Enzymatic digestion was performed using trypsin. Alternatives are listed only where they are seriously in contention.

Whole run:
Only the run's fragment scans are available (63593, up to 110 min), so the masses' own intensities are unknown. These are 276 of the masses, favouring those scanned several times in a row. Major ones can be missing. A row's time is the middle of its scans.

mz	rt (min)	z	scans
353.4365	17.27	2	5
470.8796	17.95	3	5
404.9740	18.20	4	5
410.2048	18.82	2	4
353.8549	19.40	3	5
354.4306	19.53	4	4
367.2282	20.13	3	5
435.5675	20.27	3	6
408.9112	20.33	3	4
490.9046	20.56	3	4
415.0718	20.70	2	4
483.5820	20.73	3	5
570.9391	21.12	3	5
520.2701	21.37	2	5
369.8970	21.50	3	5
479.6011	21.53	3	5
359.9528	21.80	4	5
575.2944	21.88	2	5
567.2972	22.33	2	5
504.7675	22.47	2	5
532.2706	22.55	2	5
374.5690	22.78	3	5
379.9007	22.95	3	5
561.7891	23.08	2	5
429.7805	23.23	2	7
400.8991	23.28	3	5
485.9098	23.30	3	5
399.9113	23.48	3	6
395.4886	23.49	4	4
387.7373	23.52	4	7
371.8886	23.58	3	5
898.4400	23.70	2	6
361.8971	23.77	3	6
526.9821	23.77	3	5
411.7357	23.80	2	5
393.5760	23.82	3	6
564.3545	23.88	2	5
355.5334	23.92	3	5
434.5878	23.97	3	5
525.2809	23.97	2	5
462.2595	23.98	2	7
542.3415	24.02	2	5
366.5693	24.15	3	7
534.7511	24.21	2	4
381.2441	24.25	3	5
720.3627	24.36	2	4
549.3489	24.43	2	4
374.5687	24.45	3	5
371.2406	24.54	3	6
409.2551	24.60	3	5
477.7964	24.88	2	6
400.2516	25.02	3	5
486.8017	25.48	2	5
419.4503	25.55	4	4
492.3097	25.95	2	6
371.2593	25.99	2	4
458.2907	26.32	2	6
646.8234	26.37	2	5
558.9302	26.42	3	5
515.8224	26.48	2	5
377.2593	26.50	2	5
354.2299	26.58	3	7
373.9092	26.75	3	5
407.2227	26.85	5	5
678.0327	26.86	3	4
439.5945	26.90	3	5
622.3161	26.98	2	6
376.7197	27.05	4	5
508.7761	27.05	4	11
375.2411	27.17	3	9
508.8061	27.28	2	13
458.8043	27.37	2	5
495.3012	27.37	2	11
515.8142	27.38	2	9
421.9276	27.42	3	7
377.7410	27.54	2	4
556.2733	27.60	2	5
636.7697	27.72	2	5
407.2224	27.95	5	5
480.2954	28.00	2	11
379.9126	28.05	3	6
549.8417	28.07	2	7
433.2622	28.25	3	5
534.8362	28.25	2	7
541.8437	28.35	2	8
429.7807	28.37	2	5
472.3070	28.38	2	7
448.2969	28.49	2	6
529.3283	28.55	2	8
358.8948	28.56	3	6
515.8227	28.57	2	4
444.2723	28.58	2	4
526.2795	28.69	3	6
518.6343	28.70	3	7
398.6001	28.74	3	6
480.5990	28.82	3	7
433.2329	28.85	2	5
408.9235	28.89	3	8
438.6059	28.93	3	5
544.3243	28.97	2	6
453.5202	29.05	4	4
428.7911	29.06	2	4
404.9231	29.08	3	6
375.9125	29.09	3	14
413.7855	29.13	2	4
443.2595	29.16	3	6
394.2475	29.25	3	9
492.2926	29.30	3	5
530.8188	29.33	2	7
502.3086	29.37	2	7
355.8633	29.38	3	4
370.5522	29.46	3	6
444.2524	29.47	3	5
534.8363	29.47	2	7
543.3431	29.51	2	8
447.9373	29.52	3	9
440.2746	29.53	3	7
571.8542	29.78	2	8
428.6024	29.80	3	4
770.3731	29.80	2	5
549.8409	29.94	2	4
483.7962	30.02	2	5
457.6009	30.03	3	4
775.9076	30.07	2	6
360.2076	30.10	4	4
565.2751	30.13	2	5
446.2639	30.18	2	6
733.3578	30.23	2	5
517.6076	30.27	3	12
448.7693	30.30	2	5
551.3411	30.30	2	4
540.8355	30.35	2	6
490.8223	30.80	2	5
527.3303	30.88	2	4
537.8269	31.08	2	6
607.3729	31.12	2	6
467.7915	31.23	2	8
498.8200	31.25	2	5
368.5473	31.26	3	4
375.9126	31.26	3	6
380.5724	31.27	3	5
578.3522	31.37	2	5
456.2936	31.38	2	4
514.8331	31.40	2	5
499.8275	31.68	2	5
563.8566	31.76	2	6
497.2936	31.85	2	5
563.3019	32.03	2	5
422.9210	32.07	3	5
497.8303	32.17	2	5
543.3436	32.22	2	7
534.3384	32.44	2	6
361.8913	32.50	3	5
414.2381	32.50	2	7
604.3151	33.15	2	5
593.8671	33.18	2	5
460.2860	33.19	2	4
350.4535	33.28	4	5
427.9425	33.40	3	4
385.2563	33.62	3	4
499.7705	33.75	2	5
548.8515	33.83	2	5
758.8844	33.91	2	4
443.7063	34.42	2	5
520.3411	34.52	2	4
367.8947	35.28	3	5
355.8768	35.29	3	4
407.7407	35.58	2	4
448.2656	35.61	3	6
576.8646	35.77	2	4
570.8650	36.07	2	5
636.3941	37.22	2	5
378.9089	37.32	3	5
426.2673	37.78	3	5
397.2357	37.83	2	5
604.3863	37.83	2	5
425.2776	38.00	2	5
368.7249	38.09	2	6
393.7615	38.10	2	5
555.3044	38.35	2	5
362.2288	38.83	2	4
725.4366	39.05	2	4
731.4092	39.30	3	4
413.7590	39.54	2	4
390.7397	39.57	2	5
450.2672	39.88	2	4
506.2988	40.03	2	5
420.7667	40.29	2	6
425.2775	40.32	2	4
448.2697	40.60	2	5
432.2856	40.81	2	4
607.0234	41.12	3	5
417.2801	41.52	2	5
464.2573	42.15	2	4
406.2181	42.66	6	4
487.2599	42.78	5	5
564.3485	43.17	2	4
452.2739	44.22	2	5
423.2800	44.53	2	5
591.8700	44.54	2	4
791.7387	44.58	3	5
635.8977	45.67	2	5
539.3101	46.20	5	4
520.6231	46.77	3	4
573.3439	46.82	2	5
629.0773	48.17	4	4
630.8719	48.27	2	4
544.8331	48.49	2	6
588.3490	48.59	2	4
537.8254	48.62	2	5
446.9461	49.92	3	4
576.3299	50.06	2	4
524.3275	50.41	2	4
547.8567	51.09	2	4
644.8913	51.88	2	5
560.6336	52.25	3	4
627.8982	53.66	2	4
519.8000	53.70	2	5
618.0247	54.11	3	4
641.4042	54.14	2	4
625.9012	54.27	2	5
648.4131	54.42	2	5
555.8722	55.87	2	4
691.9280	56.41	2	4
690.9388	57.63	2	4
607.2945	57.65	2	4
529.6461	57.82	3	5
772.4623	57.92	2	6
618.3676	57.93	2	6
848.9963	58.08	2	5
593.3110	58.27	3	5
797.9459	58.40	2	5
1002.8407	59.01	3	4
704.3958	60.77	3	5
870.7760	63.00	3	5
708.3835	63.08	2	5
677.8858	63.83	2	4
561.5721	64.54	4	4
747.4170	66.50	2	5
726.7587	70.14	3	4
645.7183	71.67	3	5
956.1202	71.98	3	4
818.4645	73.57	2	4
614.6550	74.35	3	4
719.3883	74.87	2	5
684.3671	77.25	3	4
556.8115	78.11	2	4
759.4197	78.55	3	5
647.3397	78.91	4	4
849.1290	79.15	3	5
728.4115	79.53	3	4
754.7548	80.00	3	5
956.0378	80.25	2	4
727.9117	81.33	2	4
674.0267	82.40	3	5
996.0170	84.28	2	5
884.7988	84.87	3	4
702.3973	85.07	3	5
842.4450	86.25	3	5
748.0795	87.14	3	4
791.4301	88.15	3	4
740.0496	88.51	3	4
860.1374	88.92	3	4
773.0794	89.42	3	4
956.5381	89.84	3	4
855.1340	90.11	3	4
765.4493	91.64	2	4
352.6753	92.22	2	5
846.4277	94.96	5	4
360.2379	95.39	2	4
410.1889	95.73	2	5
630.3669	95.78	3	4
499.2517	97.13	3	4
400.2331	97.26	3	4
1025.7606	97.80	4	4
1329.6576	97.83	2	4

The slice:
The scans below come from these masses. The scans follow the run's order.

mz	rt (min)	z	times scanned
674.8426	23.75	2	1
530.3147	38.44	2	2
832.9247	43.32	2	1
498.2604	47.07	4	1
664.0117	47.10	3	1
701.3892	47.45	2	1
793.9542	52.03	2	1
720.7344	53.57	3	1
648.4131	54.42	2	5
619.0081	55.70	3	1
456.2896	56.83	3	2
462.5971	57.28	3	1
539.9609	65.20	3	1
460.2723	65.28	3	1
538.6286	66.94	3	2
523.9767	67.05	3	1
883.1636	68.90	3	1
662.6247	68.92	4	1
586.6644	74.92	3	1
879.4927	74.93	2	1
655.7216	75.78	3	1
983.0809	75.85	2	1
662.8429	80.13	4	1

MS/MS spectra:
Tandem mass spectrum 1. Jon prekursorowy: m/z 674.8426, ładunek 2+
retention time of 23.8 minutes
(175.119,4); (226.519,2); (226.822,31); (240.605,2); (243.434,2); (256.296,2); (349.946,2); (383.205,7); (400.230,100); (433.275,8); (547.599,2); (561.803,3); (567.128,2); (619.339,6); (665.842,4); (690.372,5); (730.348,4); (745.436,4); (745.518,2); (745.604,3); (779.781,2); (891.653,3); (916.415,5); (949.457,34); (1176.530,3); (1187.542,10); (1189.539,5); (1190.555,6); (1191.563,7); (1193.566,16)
Proposed sequence: [+304.2071]-QGEAGSDPAGR
ID confidence: 75%
Competing matches: another sequence or form [25%]
Marked peaks: y1 175.119, y4 400.230, y8 730.348, y10 916.415, b1 433.275, b3 619.339, b4 690.372, b7 949.457, y4-17 383.205, prec-18^2 665.842

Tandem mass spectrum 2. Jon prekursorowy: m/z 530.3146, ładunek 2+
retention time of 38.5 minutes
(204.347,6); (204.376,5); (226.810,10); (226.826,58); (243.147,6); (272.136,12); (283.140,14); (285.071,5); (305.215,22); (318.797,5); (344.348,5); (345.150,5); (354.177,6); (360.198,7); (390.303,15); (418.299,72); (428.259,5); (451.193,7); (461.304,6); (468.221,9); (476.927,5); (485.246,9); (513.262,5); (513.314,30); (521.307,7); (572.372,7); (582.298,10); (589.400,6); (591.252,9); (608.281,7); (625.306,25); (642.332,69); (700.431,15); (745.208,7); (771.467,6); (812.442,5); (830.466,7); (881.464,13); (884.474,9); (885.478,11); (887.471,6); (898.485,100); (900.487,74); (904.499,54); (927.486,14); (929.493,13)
Proposed sequence: [+304.2071]-LPGQANR
ID confidence: 25%
Competing matches: another sequence or form [75%]
Marked peaks: y3 360.198, y6 642.332, b1 418.299, b3 572.372, b4 700.431, b5 771.467, y2-17 272.136, y6-17 625.306, a1 390.303, prec-18^2 521.307, int(PGQ) 283.140, int(PGQA) 354.177, int(PGQAN) 468.221, cleaved tag 305.215

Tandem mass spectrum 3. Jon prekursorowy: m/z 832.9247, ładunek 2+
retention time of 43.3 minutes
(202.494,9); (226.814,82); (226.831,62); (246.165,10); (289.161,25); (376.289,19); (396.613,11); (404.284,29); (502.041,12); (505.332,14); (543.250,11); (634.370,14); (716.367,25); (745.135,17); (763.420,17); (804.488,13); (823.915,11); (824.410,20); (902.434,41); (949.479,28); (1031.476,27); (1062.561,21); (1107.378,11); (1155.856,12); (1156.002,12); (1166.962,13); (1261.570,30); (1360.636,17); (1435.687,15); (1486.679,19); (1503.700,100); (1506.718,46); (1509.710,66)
Proposed sequence: [+304.2071]-VTEEGELANENR
ID confidence: 99%
Competing matches: none
Marked peaks: y2 289.161, y6 716.367, y8 902.434, y9 1031.476, y11 1261.570, b1 404.284, b2 505.332, b3 634.370, b4 763.420, b6 949.479, b7 1062.561, a1 376.289, prec-18^2 823.915, prec-17^2 824.410

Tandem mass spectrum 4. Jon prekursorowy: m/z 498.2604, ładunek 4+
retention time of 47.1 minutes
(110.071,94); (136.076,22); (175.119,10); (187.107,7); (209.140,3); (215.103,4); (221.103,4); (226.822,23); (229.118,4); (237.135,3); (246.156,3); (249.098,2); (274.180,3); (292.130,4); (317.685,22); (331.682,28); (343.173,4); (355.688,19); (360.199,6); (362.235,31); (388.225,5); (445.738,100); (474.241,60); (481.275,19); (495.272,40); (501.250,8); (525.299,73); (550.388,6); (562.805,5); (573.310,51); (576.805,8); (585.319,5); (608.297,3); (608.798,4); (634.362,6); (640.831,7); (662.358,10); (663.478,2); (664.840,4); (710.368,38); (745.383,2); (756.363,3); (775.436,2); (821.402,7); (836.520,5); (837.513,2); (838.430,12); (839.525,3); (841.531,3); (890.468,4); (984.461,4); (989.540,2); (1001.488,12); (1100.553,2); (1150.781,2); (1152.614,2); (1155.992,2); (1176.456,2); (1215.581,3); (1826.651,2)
Proposed sequence: [+304.2071]-GYHLDVYQHVNNAR
ID confidence: 99%
Competing matches: none
Marked peaks: y1 175.119, y2 246.156, y3 360.199, y4 474.241, y5 573.310, y6 710.368, y6^2 355.688, y7 838.430, y8 1001.488, y8^2 501.250, y9 1100.553, y10 1215.581, y10^2 608.297, y11^2 664.840, b1 362.235, b2 525.299, b3 662.358, b3^2 331.682, b4 775.436, b4^2 388.225, b5 890.468, b5^2 445.738, b6 989.540, b6^2 495.272, b7^2 576.805, b8^2 640.831, y3-17 343.173, y7-17 821.402, y8-17 984.461, a3 634.362, int(DV-28) 187.107, int(HV-28) 209.140, int(DV) 215.103, int(LD) 229.118, int(HV) 237.135, int(YQ) 292.130, immonium H 110.071, immonium Y 136.076, y10^2+i 608.798

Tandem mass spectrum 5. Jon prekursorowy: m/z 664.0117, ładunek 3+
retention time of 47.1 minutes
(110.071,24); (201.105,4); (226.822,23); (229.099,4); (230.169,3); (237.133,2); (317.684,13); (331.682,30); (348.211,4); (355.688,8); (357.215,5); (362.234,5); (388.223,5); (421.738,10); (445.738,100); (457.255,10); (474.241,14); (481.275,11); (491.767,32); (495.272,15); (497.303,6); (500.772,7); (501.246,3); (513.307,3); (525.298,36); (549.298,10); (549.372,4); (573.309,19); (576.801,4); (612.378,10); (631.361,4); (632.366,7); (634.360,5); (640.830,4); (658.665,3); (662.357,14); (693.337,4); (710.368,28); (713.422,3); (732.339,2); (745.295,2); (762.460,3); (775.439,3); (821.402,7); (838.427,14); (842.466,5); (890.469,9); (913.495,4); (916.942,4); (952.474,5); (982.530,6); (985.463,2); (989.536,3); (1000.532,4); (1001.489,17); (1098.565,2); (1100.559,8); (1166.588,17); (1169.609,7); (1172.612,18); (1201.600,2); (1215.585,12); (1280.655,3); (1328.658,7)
The same neutral mass as scan 4, in a different charge state and at about the same time. Shared peaks include scan 4's y5, y6, y6^2, y7, y8, y8^2, y9 and y10.
Proposed sequence: [+304.2071]-GYHLDVYQHVNNAR
ID confidence: 99%
Competing matches: none
Marked peaks: y4 474.241, y5 573.309, y6 710.368, y6^2 355.688, y7 838.427, y8 1001.489, y8^2 501.246, y9 1100.559, y10 1215.585, y11 1328.658, b1 362.234, b2 525.298, b3 662.357, b3^2 331.682, b4 775.439, b4^2 388.223, b5 890.469, b5^2 445.738, b6 989.536, b6^2 495.272, b7^2 576.801, b8 1280.655, b8^2 640.830, y6-17 693.337, y7-17 821.402, a2 497.303, a3 634.360, int(HV) 237.133, immonium H 110.071

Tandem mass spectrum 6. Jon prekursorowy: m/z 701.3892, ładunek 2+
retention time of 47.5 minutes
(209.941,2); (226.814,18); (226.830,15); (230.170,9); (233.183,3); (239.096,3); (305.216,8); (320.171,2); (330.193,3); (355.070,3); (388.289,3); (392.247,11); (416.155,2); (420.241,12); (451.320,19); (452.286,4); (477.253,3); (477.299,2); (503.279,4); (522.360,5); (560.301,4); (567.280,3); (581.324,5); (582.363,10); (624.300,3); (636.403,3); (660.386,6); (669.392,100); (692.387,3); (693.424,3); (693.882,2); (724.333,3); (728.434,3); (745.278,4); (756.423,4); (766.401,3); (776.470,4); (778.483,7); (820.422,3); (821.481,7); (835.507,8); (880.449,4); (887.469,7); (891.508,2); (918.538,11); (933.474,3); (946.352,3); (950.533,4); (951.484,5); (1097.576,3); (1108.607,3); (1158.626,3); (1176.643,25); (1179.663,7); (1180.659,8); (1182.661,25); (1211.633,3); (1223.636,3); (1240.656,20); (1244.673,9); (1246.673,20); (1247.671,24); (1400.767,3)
Proposed sequence: [+304.2071]-DM[+15.9949]GPVMK[+304.2071]
ID confidence: 98%
Competing matches: none
Marked peaks: y1 451.320, y2 582.363, y4 778.483, y5 835.507, b1 420.241, b2 567.280, b3 624.300, b5 820.422, y6-64 918.538, b2-64 503.279, b3-64 560.301, b5-64 756.423, b6-64 887.469, a1 392.247, prec-64^2 669.392, prec-18^2 692.387, cleaved tag 305.216
Probable second peptide in the scan: [+304.2071]-FEGAGNAK[+304.2071], charge 2, m/z 701.40; its peaks: y2 522.360, b2 581.324, y3 636.403, y4 693.424, y6 821.481, b6 880.449, b7 951.484

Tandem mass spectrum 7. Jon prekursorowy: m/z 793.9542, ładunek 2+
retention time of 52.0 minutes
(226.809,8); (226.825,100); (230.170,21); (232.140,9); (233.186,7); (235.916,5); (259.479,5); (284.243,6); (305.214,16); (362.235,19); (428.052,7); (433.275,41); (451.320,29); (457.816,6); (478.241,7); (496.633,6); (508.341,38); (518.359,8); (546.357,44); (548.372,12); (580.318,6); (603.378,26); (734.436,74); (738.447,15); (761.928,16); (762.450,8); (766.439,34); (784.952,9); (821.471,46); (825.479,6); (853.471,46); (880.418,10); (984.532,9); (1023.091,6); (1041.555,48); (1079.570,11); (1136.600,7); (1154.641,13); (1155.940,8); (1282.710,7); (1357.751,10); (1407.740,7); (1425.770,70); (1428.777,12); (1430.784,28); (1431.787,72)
Proposed sequence: [+304.2071]-GAIGYSPEGK[+304.2071]
ID confidence: 99%
Competing matches: none
Marked peaks: y1 451.320, y2 508.341, y4 734.436, y5 821.471, y6 984.532, y7 1041.555, y8 1154.641, b1 362.235, b2 433.275, b3 546.357, b4 603.378, b5 766.439, b6 853.471, b8 1079.570, b9 1136.600, a3 518.359, a5 738.447, a6 825.479, prec-18^2 784.952, cleaved tag 305.214

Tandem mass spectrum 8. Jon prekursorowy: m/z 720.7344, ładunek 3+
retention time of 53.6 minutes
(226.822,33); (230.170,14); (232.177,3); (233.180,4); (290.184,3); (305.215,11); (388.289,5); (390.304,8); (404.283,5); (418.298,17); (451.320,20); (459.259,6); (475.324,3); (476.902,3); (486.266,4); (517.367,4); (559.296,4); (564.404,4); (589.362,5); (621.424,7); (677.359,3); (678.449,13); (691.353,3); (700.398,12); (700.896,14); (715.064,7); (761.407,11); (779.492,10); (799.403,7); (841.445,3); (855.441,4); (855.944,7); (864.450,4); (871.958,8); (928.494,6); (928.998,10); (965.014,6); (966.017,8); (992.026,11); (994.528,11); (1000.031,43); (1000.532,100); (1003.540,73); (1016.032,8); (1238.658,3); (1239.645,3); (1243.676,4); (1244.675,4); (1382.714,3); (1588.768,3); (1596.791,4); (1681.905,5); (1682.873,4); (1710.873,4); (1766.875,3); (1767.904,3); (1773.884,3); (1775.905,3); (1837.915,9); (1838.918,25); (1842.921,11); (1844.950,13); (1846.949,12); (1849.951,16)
Proposed sequence: [+304.2071]-IGNGDRAETYTGGLK[+304.2071]
ID confidence: 99%
Competing matches: none
Marked peaks: y1 451.320, y2 564.404, y3 621.424, y4 678.449, y5 779.492, y9 1243.676, y10^2 700.398, y14^2 871.958, b1 418.298, b2 475.324, b3 589.362, b5 761.407, b6^2 459.259, b8^2 559.296, b10^2 691.353, b13 1596.791, b14^2 855.441, b7-17^2 486.266, a1 390.304, prec-17^3 715.064, cleaved tag 305.215, y10^2+i 700.896, b14^2+i 855.944, y9+i 1244.675

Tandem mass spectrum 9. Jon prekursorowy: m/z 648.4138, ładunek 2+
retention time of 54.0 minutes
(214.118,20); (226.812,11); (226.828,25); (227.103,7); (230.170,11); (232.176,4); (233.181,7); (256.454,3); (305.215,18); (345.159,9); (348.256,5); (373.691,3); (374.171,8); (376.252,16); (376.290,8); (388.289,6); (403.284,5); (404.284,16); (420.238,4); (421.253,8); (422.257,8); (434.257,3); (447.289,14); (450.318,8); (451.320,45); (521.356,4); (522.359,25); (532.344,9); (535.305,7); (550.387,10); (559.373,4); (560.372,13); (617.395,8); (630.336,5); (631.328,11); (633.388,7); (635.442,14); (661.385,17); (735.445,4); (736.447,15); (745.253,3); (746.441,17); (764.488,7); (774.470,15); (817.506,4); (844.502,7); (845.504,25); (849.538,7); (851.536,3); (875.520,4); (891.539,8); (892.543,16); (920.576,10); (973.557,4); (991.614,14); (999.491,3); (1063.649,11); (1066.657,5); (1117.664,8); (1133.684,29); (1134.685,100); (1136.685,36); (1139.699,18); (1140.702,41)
Proposed sequence: [+304.2071]-AALGEVK[+304.2071]
ID confidence: 90%
Competing matches: none
Marked peaks: y1 451.320, y2 550.387, y4 736.447, y5 849.538, y6 920.576, b1 376.252, b2 447.289, b3 560.372, b4 617.395, b5 746.441, b6 845.504, a1 348.256, a6 817.506, cleaved tag 305.215

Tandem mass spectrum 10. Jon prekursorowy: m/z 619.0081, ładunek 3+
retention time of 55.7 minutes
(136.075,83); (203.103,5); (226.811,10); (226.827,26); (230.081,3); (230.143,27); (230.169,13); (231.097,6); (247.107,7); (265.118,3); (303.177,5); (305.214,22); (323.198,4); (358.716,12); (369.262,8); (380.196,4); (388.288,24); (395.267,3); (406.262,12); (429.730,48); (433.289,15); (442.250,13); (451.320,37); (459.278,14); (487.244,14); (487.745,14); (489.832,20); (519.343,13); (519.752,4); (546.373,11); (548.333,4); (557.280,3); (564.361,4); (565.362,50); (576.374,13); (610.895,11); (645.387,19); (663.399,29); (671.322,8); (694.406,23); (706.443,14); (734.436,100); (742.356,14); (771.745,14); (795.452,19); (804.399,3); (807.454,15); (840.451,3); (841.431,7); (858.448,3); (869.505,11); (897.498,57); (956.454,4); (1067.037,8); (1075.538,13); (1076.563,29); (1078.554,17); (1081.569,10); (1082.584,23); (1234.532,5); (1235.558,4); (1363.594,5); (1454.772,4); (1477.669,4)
Proposed sequence: [+304.2071]-TIGSAYYTENK[+304.2071]
ID confidence: 99%
Competing matches: none
Marked peaks: y1 451.320, y2 565.362, y3 694.406, y4 795.452, b1 406.262, b2 519.343, b4 663.399, b5 734.436, b6 897.498, y2-17 548.333, b4-18 645.387, a5 706.443, a6 869.505, int(TE-28) 203.103, int(TE) 231.097, int(YT-18) 247.107, int(YT) 265.118, immonium Y 136.075, cleaved tag 305.214

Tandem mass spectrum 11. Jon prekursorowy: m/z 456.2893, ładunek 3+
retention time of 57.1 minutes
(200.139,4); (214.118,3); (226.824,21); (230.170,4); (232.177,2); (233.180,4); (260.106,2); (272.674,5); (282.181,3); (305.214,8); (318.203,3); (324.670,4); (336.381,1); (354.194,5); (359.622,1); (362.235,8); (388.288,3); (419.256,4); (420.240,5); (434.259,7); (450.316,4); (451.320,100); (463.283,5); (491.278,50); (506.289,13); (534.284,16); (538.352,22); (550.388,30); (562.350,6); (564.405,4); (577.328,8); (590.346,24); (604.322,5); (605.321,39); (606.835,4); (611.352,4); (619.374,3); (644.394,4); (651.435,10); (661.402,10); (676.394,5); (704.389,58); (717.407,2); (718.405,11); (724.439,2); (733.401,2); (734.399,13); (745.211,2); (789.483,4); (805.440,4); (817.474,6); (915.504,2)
Proposed sequence: [+304.2071]-GEVNLVK[+304.2071]
ID confidence: 98%
Competing matches: none
Marked peaks: y1 451.320, y2 550.388, b1 362.235, b2 491.278, b3 590.346, b4 704.389, b5 817.474, a2 463.283, a3 562.350, a4 676.394, a5 789.483, int(VN) 214.118, cleaved tag 305.214

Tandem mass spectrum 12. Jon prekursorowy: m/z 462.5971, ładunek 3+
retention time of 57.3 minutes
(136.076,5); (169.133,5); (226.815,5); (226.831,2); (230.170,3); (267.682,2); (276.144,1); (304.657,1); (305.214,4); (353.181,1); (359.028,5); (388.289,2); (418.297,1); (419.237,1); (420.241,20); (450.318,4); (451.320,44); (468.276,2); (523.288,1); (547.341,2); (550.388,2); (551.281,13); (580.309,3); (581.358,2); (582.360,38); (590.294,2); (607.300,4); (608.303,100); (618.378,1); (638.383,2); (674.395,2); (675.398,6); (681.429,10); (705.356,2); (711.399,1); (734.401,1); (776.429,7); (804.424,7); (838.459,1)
Relative to scan 6, the neutral mass is about 15.99 Da lighter. Recurring here: that scan's b1, y1 and y2. Moved by the same mass: that scan's b2 to 551.281, b3 to 608.303, b5 to 804.424.
Proposed sequence: [+304.2071]-DMGPVMK[+304.2071]
ID confidence: 99%
Competing matches: none
Marked peaks: y1 451.320, y2 582.360, y3 681.429, b1 420.241, b2 551.281, b3 608.303, b4 705.356, b5 804.424, b3-18 590.294, a2 523.288, a3 580.309, a5 776.429, cleaved tag 305.214

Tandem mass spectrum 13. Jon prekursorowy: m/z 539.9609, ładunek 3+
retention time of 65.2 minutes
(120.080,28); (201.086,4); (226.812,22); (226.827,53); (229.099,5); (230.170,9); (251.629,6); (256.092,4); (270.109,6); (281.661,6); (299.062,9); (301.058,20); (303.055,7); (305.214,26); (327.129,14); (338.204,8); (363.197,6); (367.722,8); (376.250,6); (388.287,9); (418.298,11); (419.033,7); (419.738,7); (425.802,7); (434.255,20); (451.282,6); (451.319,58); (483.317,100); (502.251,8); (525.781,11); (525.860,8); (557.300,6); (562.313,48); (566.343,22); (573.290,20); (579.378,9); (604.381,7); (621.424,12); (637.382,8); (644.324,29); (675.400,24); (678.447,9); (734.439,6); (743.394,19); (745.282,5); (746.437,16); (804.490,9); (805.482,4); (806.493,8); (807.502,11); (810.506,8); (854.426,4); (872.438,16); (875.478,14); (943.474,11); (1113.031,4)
Proposed sequence: [+304.2071]-EQLAEVAAHW[+3.9949]R
ID confidence: 85%
Competing matches: another sequence or form [15%]
Marked peaks: y3 502.251, y3^2 251.629, y4 573.290, y5 644.324, y6 743.394, y7 872.438, y8 943.474, b1 434.255, b2 562.313, b3 675.400, b4 746.437, b5 875.478, y7-18 854.426, cleaved tag 305.214

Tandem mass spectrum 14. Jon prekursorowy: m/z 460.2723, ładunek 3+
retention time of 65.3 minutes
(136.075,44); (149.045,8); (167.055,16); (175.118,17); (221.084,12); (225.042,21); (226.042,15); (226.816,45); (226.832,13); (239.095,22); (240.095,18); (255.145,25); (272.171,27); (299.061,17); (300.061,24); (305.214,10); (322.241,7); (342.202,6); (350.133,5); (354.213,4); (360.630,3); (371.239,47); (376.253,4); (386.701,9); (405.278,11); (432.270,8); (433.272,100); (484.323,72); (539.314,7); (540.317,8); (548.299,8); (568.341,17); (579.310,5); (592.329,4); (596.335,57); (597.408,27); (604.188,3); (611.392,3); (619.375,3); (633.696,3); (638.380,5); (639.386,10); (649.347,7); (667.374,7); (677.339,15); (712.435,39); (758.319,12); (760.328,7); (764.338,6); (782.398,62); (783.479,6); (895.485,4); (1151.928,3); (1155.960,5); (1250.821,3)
Proposed sequence: [+304.2071]-QYADIIVPR
ID confidence: 99%
Competing matches: none
Marked peaks: y1 175.118, y2 272.171, y3 371.239, y4 484.323, y5 597.408, y6 712.435, y7 783.479, b1 433.272, b2 596.335, b3 667.374, b4 782.398, b5 895.485, y2-17 255.145, y3-17 354.213, b2-17 579.310, a1 405.278, a2 568.341, int(DII) 342.202, int(YAD) 350.133, immonium Y 136.075, cleaved tag 305.214

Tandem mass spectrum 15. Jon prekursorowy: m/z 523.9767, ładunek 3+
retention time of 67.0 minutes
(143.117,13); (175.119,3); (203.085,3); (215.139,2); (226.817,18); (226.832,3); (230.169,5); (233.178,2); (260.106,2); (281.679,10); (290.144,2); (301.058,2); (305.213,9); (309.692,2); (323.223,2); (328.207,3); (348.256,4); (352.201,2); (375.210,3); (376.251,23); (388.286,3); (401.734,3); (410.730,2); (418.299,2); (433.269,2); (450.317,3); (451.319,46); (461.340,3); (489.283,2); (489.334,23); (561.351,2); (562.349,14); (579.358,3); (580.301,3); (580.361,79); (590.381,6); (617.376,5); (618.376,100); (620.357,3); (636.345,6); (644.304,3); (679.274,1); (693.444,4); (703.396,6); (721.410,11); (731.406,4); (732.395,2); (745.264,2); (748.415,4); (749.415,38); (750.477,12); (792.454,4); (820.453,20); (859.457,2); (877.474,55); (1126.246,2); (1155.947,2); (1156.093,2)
Proposed sequence: [+304.2071]-AIEMAGIEK[+304.2071]
ID confidence: 99%
Competing matches: none
Marked peaks: y1 451.319, y2 580.361, y3 693.444, b1 376.251, b2 489.334, b3 618.376, b4 749.415, b5 820.453, b6 877.474, y2-18 562.349, y2-18^2 281.679, b4-18 731.406, b6-18 859.457, a1 348.256, a2 461.340, a3 590.381, a5 792.454, int(MA) 203.085, int(MAG) 260.106, cleaved tag 305.213

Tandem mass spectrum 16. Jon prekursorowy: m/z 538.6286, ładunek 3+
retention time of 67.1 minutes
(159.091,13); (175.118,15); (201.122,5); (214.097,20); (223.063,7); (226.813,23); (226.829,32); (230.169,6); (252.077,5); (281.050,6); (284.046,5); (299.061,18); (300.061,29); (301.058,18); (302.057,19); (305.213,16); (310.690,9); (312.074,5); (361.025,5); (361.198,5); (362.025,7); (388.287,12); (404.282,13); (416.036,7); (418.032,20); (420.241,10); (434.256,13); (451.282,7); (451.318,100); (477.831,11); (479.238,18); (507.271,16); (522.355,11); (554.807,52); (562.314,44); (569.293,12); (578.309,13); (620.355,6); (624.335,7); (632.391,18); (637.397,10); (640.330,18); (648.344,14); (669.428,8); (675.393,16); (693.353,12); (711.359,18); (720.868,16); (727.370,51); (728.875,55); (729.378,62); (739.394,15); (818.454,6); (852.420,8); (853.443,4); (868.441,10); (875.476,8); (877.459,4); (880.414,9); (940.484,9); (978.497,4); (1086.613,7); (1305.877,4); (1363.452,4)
Relative to scan 13, the neutral mass is about 4.00 Da lighter. Recurring here: that scan's b1, b2, b3 and b5. Moved by the same mass: that scan's y4 to 569.293, y5 to 640.330, y6 to 739.394, y7 to 868.441.
Proposed sequence: [+304.2071]-EQLAEVAAHWR
ID confidence: 99%
Competing matches: none
Marked peaks: y1 175.118, y2 361.198, y4 569.293, y5 640.330, y6 739.394, y7 868.441, b1 434.256, b2 562.314, b3 675.393, b5 875.476, immonium W 159.091, cleaved tag 305.213

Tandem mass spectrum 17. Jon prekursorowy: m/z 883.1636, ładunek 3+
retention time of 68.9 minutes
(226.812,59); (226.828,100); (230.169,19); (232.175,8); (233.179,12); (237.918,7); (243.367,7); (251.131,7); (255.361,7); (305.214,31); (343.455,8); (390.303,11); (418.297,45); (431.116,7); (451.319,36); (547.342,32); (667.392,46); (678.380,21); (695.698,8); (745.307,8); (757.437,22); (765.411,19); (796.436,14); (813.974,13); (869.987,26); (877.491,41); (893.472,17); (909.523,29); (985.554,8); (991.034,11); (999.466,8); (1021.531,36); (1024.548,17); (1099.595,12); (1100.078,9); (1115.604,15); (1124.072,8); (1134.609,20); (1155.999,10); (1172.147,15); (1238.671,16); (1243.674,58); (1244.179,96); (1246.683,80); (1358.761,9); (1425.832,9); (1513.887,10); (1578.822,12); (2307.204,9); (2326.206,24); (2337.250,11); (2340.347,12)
Proposed sequence: [+304.2071]-LEMSQGAIGK[+304.2071]DLESEK[+304.2071]
ID confidence: 99%
Competing matches: none
Marked peaks: y1 451.319, y3 667.392, y4 796.436, y5 909.523, y6 1024.548, y8 1513.887, y8^2 757.437, y9^2 813.974, y13^2 985.554, y15^2 1115.604, b1 418.297, b2 547.342, b3 678.380, b4 765.411, b5 893.472, b7 1021.531, b8 1134.609, b11^2 869.987, a1 390.303, prec-17^3 877.491, cleaved tag 305.214

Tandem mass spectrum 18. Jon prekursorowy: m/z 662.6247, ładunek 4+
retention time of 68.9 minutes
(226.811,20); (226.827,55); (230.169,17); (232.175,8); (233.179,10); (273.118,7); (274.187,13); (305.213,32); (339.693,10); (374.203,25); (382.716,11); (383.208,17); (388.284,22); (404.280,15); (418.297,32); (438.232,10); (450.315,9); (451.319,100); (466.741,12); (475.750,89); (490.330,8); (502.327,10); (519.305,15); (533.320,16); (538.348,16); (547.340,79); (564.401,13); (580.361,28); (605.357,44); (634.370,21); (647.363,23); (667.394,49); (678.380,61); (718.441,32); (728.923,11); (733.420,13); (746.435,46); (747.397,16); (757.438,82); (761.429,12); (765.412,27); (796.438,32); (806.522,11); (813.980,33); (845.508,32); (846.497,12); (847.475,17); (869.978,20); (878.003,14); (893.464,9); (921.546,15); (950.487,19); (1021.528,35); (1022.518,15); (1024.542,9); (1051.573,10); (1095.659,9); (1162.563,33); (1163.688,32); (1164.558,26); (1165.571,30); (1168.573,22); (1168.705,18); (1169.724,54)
The same neutral mass as scan 17, in a different charge state and at about the same time. Shared peaks include scan 17's b7, b11^2, y1, y3, y4, y6, y8^2 and y9^2.
Proposed sequence: [+304.2071]-LEMSQGAIGK[+304.2071]DLESEK[+304.2071]
ID confidence: 99%
Competing matches: none
Marked peaks: y1 451.319, y2 580.361, y3 667.394, y4 796.438, y6 1024.542, y7^2 728.923, y8^2 757.438, y9^2 813.980, y11^2 878.003, b1 418.297, b2 547.340, b3 678.380, b4 765.412, b5 893.464, b6 950.487, b7 1021.528, b11^2 869.978, b4-18 747.397, int(SQG) 273.118, int(GK[+304.2071]D) 605.357, int(IGK[+304.2071]D) 718.441, cleaved tag 305.213

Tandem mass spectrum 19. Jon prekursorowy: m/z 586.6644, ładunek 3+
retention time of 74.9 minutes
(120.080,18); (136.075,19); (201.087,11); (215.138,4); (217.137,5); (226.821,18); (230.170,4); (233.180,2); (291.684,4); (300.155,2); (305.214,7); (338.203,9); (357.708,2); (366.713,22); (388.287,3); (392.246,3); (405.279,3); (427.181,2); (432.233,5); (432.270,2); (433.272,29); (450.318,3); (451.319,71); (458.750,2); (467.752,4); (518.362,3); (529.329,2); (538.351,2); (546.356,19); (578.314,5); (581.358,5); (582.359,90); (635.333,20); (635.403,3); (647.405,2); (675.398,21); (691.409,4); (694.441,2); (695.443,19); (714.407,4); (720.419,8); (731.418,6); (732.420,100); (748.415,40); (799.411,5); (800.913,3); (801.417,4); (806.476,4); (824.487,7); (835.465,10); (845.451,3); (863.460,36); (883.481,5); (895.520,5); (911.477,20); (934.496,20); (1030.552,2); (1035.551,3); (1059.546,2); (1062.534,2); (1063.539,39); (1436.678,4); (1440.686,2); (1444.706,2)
Proposed sequence: [+304.2071]-QIEGMAEIMK[+304.2071]
ID confidence: 99%
Competing matches: none
Marked peaks: y1 451.319, y2 582.359, y2^2 291.684, y3 695.443, y4 824.487, y5 895.520, b1 433.272, b2 546.356, b3 675.398, b4 732.420, b5 863.460, b6 934.496, b7 1063.539, y4-18 806.476, b2-17 529.329, b4-18 714.407, b5-18 845.451, a1 405.279, a2 518.362, a3 647.405, a5 835.465, a7 1035.551, int(AE) 201.087, int(IEG) 300.155, cleaved tag 305.214

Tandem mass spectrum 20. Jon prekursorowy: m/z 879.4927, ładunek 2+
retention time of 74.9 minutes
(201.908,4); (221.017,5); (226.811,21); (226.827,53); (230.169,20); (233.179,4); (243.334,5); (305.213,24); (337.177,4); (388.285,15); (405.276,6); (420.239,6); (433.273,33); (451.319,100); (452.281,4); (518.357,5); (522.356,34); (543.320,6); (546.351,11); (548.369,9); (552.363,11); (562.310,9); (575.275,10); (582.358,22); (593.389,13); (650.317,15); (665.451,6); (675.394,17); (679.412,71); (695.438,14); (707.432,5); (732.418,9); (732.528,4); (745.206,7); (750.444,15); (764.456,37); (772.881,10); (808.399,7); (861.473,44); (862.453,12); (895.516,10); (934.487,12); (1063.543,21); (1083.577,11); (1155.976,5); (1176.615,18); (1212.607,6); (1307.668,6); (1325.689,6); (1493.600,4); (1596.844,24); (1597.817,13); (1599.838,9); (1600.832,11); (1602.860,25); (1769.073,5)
Same neutral mass as scan 19, in a different charge state and at about the same time. Shared peaks include scan 19's b3, b4, b6, b7, y1, y2, y3 and y5.
Proposed sequence: [+304.2071]-QIEGMAEIMK[+304.2071]
ID confidence: 99%
Competing matches: none
Marked peaks: y1 451.319, y2 582.358, y3 695.438, y5 895.516, y7 1083.577, y8 1212.607, y9 1325.689, b1 433.273, b2 546.351, b3 675.394, b4 732.418, b6 934.487, b7 1063.543, b8 1176.615, b9 1307.668, a1 405.276, a2 518.357, cleaved tag 305.213

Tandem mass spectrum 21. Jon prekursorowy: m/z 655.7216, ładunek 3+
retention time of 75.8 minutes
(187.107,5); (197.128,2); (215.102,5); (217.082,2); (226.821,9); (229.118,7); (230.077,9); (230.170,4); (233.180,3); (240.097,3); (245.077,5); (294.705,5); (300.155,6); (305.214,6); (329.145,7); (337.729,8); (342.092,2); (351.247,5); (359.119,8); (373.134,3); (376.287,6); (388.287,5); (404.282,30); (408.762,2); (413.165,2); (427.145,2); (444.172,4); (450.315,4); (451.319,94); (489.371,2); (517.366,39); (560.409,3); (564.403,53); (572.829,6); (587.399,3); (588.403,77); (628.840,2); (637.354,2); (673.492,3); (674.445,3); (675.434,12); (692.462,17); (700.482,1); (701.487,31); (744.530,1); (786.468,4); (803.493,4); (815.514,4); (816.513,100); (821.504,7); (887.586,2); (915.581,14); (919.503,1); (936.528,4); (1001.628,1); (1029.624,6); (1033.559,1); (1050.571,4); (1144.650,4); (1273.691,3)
Proposed sequence: [+304.2071]-VIAIDVNDEQLK[+304.2071]
ID confidence: 99%
Competing matches: none
Marked peaks: y1 451.319, y2 564.403, y3 692.462, y4 821.504, y5 936.528, y6 1050.571, b1 404.282, b2 517.366, b3 588.403, b4 701.487, b5 816.513, b6 915.581, b7 1029.624, b8 1144.650, b9 1273.691, y3-17 675.434, y4-18 803.493, y5-17 919.503, a1 376.287, a2 489.371, a3 560.409, a4 673.492, a6 887.586, a7 1001.628, int(DV-28) 187.107, int(DV) 215.102, int(DE-28) 217.082, int(ID) 229.118, int(ND) 230.077, int(DE) 245.077, int(AID) 300.155, int(DVN) 329.145, int(NDE) 359.119, int(DEQ) 373.134, int(DVND) 444.172, cleaved tag 305.214

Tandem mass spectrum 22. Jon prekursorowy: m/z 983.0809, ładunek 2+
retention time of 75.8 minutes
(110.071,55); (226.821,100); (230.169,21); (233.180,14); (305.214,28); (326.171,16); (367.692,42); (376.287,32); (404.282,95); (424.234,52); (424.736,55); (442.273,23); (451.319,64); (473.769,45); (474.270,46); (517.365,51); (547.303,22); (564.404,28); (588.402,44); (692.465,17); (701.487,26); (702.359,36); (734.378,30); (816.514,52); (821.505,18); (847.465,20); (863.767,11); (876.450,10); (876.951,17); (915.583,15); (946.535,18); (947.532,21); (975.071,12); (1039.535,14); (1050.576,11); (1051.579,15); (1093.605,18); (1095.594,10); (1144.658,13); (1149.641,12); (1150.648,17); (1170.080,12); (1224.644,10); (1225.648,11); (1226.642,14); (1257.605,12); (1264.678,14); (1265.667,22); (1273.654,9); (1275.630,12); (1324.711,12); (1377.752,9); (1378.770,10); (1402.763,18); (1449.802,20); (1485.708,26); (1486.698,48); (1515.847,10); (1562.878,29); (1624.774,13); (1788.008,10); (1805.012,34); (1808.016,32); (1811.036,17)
The same neutral mass as scan 21, at another charge and at about the same time. Shared peaks include that scan's b5, b6, b8, y1, y2, y3, y4 and y6.
Proposed sequence: [+304.2071]-VIAIDVNDEQLK[+304.2071]
ID confidence: 99%
Competing matches: none
Marked peaks: y1 451.319, y2 564.404, y3 692.465, y4 821.505, y6 1050.576, y7 1149.641, y8 1264.678, y9 1377.752, b1 404.282, b2 517.365, b3 588.402, b4 701.487, b5 816.514, b6 915.583, b8 1144.658, a1 376.287, cleaved tag 305.214, y6+i 1051.579, y7+i 1150.648
Probable second peptide in the scan: [+304.2071]-HYEIVFMVHPDQSEQVPGMIER, charge 3, m/z 982.49; its peaks: y6 702.359, b3 734.378, b4 847.465, b5 946.535, b6 1093.605, b7 1224.644, y13 1485.708

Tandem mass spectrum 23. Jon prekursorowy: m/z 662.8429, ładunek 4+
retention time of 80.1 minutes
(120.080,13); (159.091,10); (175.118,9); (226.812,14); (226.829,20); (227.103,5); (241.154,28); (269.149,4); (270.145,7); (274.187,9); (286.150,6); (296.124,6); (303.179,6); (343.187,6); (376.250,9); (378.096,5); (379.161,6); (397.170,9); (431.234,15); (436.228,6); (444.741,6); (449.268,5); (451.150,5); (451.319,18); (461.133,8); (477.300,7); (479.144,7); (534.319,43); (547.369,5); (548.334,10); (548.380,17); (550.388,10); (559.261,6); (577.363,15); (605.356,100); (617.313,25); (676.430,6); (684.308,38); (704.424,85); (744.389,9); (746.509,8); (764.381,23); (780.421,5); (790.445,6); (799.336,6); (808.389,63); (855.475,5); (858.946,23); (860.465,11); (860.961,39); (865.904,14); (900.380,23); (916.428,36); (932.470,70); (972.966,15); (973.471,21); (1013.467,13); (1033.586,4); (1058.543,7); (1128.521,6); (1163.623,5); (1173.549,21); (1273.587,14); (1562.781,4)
Proposed sequence: [+304.2071]-ATGAVITDWRPEDPAFWQQR
ID confidence: 99%
Competing matches: none
Marked peaks: y1 175.118, y2 303.179, y3 431.234, y4 617.313, y5 764.381, y7 932.470, y10 1273.587, y12^2 808.389, y13^2 865.904, y14^2 916.428, y15^2 972.966, b1 376.250, b2 477.300, b3 534.319, b4 605.356, b5 704.424, b8 1033.586, b13^2 858.946, y2-17 286.150, a4 577.363, a5 676.430, int(PE) 227.103, int(WR) 343.187, int(TDWR) 559.261, immonium F 120.080, immonium W 159.091, y15^2+i 973.471

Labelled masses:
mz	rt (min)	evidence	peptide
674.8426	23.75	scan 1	[+304.2071]-QGEAGSDPAGR (uncertain)
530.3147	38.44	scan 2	[+304.2071]-LPGQANR (only a guess)
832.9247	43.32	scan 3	[+304.2071]-VTEEGELANENR
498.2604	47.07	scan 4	[+304.2071]-GYHLDVYQHVNNAR
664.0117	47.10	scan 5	[+304.2071]-GYHLDVYQHVNNAR
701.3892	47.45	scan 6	[+304.2071]-DM[+15.9949]GPVMK[+304.2071]
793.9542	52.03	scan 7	[+304.2071]-GAIGYSPEGK[+304.2071]
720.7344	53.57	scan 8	[+304.2071]-IGNGDRAETYTGGLK[+304.2071]
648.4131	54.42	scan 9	[+304.2071]-AALGEVK[+304.2071]
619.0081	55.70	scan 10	[+304.2071]-TIGSAYYTENK[+304.2071]
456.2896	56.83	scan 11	[+304.2071]-GEVNLVK[+304.2071]
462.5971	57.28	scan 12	[+304.2071]-DMGPVMK[+304.2071]
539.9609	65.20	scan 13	[+304.2071]-EQLAEVAAHW[+3.9949]R
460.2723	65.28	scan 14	[+304.2071]-QYADIIVPR
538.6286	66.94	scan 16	[+304.2071]-EQLAEVAAHWR
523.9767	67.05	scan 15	[+304.2071]-AIEMAGIEK[+304.2071]
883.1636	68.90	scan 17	[+304.2071]-LEMSQGAIGK[+304.2071]DLESEK[+304.2071]
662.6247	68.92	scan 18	[+304.2071]-LEMSQGAIGK[+304.2071]DLESEK[+304.2071]
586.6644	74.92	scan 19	[+304.2071]-QIEGMAEIMK[+304.2071]
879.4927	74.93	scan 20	[+304.2071]-QIEGMAEIMK[+304.2071]
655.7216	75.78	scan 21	[+304.2071]-VIAIDVNDEQLK[+304.2071]
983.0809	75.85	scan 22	[+304.2071]-VIAIDVNDEQLK[+304.2071]
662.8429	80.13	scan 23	[+304.2071]-ATGAVITDWRPEDPAFWQQR